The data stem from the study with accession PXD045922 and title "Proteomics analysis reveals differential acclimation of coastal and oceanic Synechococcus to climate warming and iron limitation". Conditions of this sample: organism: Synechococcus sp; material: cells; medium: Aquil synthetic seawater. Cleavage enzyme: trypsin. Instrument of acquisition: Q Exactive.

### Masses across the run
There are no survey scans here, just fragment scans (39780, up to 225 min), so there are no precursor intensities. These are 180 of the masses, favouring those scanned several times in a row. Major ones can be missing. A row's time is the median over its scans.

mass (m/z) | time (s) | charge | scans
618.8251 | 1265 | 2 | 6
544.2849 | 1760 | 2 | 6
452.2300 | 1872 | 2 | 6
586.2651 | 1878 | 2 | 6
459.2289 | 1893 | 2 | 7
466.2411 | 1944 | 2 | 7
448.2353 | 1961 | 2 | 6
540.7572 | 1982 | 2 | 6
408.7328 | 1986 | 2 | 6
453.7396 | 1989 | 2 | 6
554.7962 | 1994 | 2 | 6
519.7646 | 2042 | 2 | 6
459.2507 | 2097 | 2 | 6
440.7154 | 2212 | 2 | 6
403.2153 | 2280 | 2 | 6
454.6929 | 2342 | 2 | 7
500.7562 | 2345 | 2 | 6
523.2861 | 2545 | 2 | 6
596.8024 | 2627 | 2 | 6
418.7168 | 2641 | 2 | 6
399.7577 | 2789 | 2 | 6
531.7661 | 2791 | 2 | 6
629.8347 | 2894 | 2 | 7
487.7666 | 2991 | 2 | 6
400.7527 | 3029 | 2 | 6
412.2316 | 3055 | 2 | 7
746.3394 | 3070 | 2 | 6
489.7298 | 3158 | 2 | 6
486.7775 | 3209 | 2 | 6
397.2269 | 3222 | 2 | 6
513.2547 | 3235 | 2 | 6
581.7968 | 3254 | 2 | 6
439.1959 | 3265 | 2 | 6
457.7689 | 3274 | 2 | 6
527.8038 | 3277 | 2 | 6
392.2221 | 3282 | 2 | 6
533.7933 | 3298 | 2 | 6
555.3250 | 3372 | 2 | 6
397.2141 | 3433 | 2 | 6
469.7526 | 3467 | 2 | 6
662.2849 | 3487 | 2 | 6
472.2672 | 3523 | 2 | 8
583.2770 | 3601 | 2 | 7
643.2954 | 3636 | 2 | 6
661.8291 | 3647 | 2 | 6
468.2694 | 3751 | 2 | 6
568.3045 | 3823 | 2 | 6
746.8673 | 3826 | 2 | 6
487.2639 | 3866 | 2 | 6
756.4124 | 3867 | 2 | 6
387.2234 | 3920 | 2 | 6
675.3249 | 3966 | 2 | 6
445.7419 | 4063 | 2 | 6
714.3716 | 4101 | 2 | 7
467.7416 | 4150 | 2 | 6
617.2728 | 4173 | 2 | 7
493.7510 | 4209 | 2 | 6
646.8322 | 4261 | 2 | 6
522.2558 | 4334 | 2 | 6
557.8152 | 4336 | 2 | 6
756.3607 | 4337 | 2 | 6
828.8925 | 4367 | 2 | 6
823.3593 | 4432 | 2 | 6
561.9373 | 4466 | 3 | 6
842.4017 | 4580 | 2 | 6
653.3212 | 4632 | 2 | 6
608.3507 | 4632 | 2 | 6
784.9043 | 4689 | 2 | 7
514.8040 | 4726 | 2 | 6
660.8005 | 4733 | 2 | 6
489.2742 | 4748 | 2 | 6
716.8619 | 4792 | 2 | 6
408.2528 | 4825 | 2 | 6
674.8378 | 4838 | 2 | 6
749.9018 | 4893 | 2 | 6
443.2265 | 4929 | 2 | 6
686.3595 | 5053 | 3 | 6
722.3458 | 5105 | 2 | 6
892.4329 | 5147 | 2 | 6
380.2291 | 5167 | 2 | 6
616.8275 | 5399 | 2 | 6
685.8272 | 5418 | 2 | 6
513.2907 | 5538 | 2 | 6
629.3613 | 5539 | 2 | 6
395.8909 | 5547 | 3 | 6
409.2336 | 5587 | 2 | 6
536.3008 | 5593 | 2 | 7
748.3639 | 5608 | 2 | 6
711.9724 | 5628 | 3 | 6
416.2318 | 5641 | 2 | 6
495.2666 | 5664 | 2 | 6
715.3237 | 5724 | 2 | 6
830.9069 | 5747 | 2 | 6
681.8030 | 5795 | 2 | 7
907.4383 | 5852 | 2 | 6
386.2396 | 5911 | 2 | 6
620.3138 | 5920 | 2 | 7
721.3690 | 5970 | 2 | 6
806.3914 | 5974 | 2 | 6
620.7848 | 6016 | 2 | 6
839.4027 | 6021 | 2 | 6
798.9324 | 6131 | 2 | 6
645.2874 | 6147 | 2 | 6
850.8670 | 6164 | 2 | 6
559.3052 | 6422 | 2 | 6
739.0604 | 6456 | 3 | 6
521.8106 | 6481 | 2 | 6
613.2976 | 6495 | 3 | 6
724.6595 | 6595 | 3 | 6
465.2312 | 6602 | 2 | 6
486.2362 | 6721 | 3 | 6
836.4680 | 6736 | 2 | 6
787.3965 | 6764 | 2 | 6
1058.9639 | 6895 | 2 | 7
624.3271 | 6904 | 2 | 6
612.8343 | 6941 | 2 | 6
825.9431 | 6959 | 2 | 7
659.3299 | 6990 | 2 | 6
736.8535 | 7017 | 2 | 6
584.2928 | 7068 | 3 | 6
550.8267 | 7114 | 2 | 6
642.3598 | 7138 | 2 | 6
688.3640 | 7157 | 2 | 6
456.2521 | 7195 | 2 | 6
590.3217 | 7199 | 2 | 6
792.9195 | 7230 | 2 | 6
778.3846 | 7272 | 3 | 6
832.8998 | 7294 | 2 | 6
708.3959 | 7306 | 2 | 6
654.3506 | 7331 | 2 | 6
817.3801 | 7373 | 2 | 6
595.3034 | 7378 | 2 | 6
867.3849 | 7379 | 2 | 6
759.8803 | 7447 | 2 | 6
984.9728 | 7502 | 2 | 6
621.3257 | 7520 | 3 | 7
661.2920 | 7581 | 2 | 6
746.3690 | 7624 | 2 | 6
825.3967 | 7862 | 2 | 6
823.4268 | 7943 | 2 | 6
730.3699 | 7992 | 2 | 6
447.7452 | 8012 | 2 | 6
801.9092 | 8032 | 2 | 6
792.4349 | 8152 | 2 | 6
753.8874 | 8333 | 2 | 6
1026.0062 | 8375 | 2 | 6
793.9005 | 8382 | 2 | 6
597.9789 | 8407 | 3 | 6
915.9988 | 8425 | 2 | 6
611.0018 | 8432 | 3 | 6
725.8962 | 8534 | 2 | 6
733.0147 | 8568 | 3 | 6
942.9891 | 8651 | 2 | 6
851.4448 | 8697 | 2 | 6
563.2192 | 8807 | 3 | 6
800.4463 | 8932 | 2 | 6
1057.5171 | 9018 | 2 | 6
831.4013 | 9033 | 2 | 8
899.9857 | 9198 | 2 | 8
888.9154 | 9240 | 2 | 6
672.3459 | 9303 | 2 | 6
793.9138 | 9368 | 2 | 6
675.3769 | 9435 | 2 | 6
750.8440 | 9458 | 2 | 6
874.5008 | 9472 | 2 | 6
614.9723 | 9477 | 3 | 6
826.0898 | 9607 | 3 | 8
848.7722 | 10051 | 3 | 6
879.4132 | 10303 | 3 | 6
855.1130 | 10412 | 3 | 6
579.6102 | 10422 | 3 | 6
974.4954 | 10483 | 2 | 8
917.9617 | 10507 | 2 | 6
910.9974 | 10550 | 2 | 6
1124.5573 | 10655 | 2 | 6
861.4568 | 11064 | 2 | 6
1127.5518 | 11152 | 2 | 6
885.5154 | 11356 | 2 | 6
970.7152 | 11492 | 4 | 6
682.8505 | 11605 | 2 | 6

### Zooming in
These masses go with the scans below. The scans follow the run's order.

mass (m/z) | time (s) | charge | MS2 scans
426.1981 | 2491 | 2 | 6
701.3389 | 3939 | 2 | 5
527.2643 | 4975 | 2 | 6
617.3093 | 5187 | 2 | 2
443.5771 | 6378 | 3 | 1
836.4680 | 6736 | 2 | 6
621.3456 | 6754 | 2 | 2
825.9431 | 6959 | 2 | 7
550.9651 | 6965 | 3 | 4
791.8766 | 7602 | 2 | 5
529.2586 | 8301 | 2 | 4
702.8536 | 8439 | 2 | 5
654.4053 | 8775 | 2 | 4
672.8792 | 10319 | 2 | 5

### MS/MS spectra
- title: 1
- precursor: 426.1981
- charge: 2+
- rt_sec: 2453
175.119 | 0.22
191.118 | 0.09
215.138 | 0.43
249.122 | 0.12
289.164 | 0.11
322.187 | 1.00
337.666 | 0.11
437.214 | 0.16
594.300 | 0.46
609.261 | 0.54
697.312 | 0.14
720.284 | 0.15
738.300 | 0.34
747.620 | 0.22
Sequence: LEGDDFR (confidence 99%)
Fragment assignments: y2 (322.187); y5 (609.261); a2 (215.138); y6 (738.300); y1 (175.119); y3 (437.214)

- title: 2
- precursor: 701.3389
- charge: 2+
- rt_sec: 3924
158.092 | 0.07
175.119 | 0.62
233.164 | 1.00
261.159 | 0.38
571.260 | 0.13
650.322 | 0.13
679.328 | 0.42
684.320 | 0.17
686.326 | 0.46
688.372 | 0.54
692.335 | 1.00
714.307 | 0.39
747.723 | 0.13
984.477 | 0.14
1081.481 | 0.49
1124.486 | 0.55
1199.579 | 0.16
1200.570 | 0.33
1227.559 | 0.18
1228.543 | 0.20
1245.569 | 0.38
Sequence: no peptide assigned

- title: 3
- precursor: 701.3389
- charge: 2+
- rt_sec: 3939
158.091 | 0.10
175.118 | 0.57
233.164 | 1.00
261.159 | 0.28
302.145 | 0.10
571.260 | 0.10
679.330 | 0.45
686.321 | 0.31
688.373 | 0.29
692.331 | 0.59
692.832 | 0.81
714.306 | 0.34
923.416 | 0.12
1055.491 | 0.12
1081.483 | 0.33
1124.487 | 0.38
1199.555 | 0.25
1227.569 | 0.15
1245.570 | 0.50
Sequence: unassigned

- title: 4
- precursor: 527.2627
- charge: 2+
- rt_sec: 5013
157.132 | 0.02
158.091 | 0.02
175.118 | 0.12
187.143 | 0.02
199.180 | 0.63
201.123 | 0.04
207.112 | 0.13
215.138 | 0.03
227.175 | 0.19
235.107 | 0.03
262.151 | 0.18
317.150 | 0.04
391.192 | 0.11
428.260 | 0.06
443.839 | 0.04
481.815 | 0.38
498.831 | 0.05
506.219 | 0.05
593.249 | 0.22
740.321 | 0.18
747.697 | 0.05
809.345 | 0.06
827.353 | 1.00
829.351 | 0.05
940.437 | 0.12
Sequence: LLSFSDESR (confidence 99%)
Fragment assignments: y7 (827.353); a2 (199.180); y5 (593.249); b2 (227.175); y2 (262.151); y6 (740.321); internal SF-CO (207.112); y8 (940.437); y1 (175.118); y3 (391.192); y7-H2O (809.345); y4 (506.219); internal LS (201.123); internal SF (235.107); y1-NH3 (158.091)

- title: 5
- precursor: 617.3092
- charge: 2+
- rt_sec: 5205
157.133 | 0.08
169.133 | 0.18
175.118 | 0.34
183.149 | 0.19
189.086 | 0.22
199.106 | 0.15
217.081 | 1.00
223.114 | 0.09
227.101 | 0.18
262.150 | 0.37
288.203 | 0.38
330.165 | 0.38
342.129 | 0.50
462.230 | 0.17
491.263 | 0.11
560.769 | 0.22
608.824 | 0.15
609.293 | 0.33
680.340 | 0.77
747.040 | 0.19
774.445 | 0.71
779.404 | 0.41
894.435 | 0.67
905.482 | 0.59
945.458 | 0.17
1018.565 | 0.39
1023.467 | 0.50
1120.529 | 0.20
Sequence: IPEDVAFAESR (confidence 99%)
Fragment assignments: internal ES (217.081); y6 (680.340); y8 (894.435); y9 (1023.467); internal PED (342.129); y7 (779.404); y2 (262.150); y1 (175.118); y5 (609.293); internal ES-CO (189.086); y10^2 (560.769); y10 (1120.529); a2 (183.149); internal PE (227.101); y4 (462.230); internal PE-CO (199.106)

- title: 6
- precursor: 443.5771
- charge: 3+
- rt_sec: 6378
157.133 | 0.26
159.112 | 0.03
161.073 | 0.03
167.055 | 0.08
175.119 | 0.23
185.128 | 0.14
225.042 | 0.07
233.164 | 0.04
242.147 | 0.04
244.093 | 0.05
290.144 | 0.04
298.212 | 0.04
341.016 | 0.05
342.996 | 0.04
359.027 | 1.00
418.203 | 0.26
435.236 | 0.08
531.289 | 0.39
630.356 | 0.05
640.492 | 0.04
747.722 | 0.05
Sequence: ALLAGDASVLQDR (confidence 99%)
Fragment assignments: y4 (531.289); a2 (157.133); y3 (418.203); y1 (175.119); b2 (185.128); y5 (630.356); internal QD (244.093); y2 (290.144); b3 (298.212); internal LQ (242.147)

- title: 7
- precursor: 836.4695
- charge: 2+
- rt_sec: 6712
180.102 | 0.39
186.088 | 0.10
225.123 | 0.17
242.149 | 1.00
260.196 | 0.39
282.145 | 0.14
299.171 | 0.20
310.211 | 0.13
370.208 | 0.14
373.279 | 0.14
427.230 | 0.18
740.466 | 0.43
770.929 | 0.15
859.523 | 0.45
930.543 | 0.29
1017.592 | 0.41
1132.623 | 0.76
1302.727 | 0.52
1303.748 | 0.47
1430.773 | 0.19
Sequence: LQQGIDSATANSILIK (confidence 99%)
Fragment assignments: b2 (242.149); y11 (1132.623); y13 (1302.727); y8 (859.523); y7-H2O (740.466); y10 (1017.592); y2 (260.196); internal QGI (299.171); y14 (1430.773); b4 (427.230); b2-NH3 (225.123); y15-H2O^2 (770.929); y3 (373.279); b3 (370.208); internal QG (186.088)

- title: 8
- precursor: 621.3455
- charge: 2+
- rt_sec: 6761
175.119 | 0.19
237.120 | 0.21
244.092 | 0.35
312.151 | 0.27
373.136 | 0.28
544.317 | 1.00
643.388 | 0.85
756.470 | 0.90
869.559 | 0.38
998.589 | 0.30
Sequence: DQELLVGQLAR (confidence 99%)
Fragment assignments: y5 (544.317); y7 (756.470); y6 (643.388); y8 (869.559); b2 (244.092); y9 (998.589); b3 (373.136); y1 (175.119)

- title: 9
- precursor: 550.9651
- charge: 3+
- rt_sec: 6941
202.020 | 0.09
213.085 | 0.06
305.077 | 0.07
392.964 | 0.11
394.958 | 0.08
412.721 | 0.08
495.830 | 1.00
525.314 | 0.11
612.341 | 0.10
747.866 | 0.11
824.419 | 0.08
Sequence: AGSGVATLGLPDSPGVPR (confidence 60%)
Fragment assignments: y5 (525.314); y6 (612.341); y8 (824.419); y8^2 (412.721)

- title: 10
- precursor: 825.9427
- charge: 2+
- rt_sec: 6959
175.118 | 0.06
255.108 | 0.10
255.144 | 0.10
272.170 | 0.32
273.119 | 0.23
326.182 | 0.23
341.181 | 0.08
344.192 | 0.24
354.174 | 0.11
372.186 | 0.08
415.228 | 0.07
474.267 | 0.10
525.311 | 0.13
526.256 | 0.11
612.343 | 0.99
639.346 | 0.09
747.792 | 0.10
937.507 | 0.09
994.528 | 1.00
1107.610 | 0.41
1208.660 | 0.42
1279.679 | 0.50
Sequence: AGSGVATLGLPDSPGVPR (confidence 99%)
Fragment assignments: y10 (994.528); y6 (612.343); y12 (1208.660); y11 (1107.610); y2 (272.170); a5 (344.192); b4 (273.119); y5 (525.311); b7-H2O (526.256); b5-H2O (354.174); b4-H2O (255.108); y2-NH3 (255.144); b8-H2O (639.346); y9 (937.507); b5 (372.186); internal SPGV (341.181); y1 (175.118)

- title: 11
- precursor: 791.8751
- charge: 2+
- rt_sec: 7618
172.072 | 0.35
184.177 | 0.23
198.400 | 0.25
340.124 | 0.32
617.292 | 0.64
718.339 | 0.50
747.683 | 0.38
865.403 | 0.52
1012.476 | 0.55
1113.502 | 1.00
Sequence: GNAGGLTFFTPSEER (confidence 90%)
Fragment assignments: y9 (1113.502); y5 (617.292); y8 (1012.476); y7 (865.403); b8 (718.339); b2 (172.072); b5-NH3 (340.124)

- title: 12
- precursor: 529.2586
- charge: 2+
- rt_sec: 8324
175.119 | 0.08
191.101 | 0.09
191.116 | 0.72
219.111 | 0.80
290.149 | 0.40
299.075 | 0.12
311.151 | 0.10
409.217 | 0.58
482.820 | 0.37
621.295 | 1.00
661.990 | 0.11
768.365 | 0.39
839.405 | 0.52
Sequence: AFAFPDSFR (confidence 99%)
Fragment assignments: y5 (621.295); b2 (219.111); a2 (191.116); y3 (409.217); y7 (839.405); b3 (290.149); y6 (768.365); y5^2 (311.151); y1 (175.119)

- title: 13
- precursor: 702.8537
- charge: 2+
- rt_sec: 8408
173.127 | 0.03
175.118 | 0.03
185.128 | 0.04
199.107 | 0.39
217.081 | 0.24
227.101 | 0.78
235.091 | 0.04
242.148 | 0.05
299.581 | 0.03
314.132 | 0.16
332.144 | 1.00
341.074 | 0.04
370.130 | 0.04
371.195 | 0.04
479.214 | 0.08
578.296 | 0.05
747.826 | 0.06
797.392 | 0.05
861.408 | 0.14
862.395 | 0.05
Sequence: LAEGNSIQLFPES (confidence 90%)
Fragment assignments: y3 (332.144); internal PE (227.101); internal PE-CO (199.107); y2-H2O (217.081); y3-H2O (314.132); y4 (479.214); internal IQ (242.148); b2 (185.128); y2 (235.091); b4 (371.195)

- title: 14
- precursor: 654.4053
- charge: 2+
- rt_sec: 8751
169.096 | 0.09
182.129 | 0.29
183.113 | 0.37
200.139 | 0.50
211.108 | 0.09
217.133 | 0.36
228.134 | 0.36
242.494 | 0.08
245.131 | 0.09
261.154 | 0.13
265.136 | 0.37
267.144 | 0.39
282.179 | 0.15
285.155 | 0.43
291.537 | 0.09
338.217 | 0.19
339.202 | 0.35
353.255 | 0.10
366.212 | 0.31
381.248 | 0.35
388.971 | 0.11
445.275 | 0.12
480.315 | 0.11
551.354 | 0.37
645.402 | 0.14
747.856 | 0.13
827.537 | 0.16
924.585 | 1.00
Sequence: QVGVPALVVALNK (confidence 95%)
Fragment assignments: y9 (924.585); a2 (200.139); b3 (285.155); b3-H2O (267.144); internal PALVVA (551.354); b2 (228.134); internal VPAL (381.248); b4-H2O (366.212); y8 (827.537); internal PAL (282.179); prec-H2O^2 (645.402); y2 (261.154); y4 (445.275); internal PALVV (480.315); internal PA (169.096); b2-NH3 (211.108)

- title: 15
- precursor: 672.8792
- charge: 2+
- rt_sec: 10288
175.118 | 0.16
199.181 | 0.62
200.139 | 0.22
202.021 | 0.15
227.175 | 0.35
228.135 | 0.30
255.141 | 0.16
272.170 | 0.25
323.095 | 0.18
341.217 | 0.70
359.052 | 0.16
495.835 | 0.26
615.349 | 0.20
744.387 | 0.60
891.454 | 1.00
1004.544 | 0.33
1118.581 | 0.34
Sequence: LLNLFETELPR (confidence 99%)
Fragment assignments: y7 (891.454); b3 (341.217); a2 (199.181); y6 (744.387); b2 (227.175); y9 (1118.581); y8 (1004.544); internal LN (228.135); y2 (272.170); internal LN-CO (200.139); y5 (615.349); y1 (175.118); y2-NH3 (255.141)

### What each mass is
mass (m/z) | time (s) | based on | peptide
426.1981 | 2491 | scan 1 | LEGDDFR
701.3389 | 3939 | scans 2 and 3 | not assigned
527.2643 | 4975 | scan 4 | LLSFSDESR
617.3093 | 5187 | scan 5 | IPEDVAFAESR
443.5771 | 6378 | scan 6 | ALLAGDASVLQDR
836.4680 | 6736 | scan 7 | LQQGIDSATANSILIK
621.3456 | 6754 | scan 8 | DQELLVGQLAR
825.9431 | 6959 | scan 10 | AGSGVATLGLPDSPGVPR
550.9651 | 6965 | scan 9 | AGSGVATLGLPDSPGVPR (uncertain)
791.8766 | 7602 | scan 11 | GNAGGLTFFTPSEER
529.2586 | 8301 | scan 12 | AFAFPDSFR
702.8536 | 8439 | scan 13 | LAEGNSIQLFPES
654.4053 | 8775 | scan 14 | QVGVPALVVALNK
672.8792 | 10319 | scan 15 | LLNLFETELPR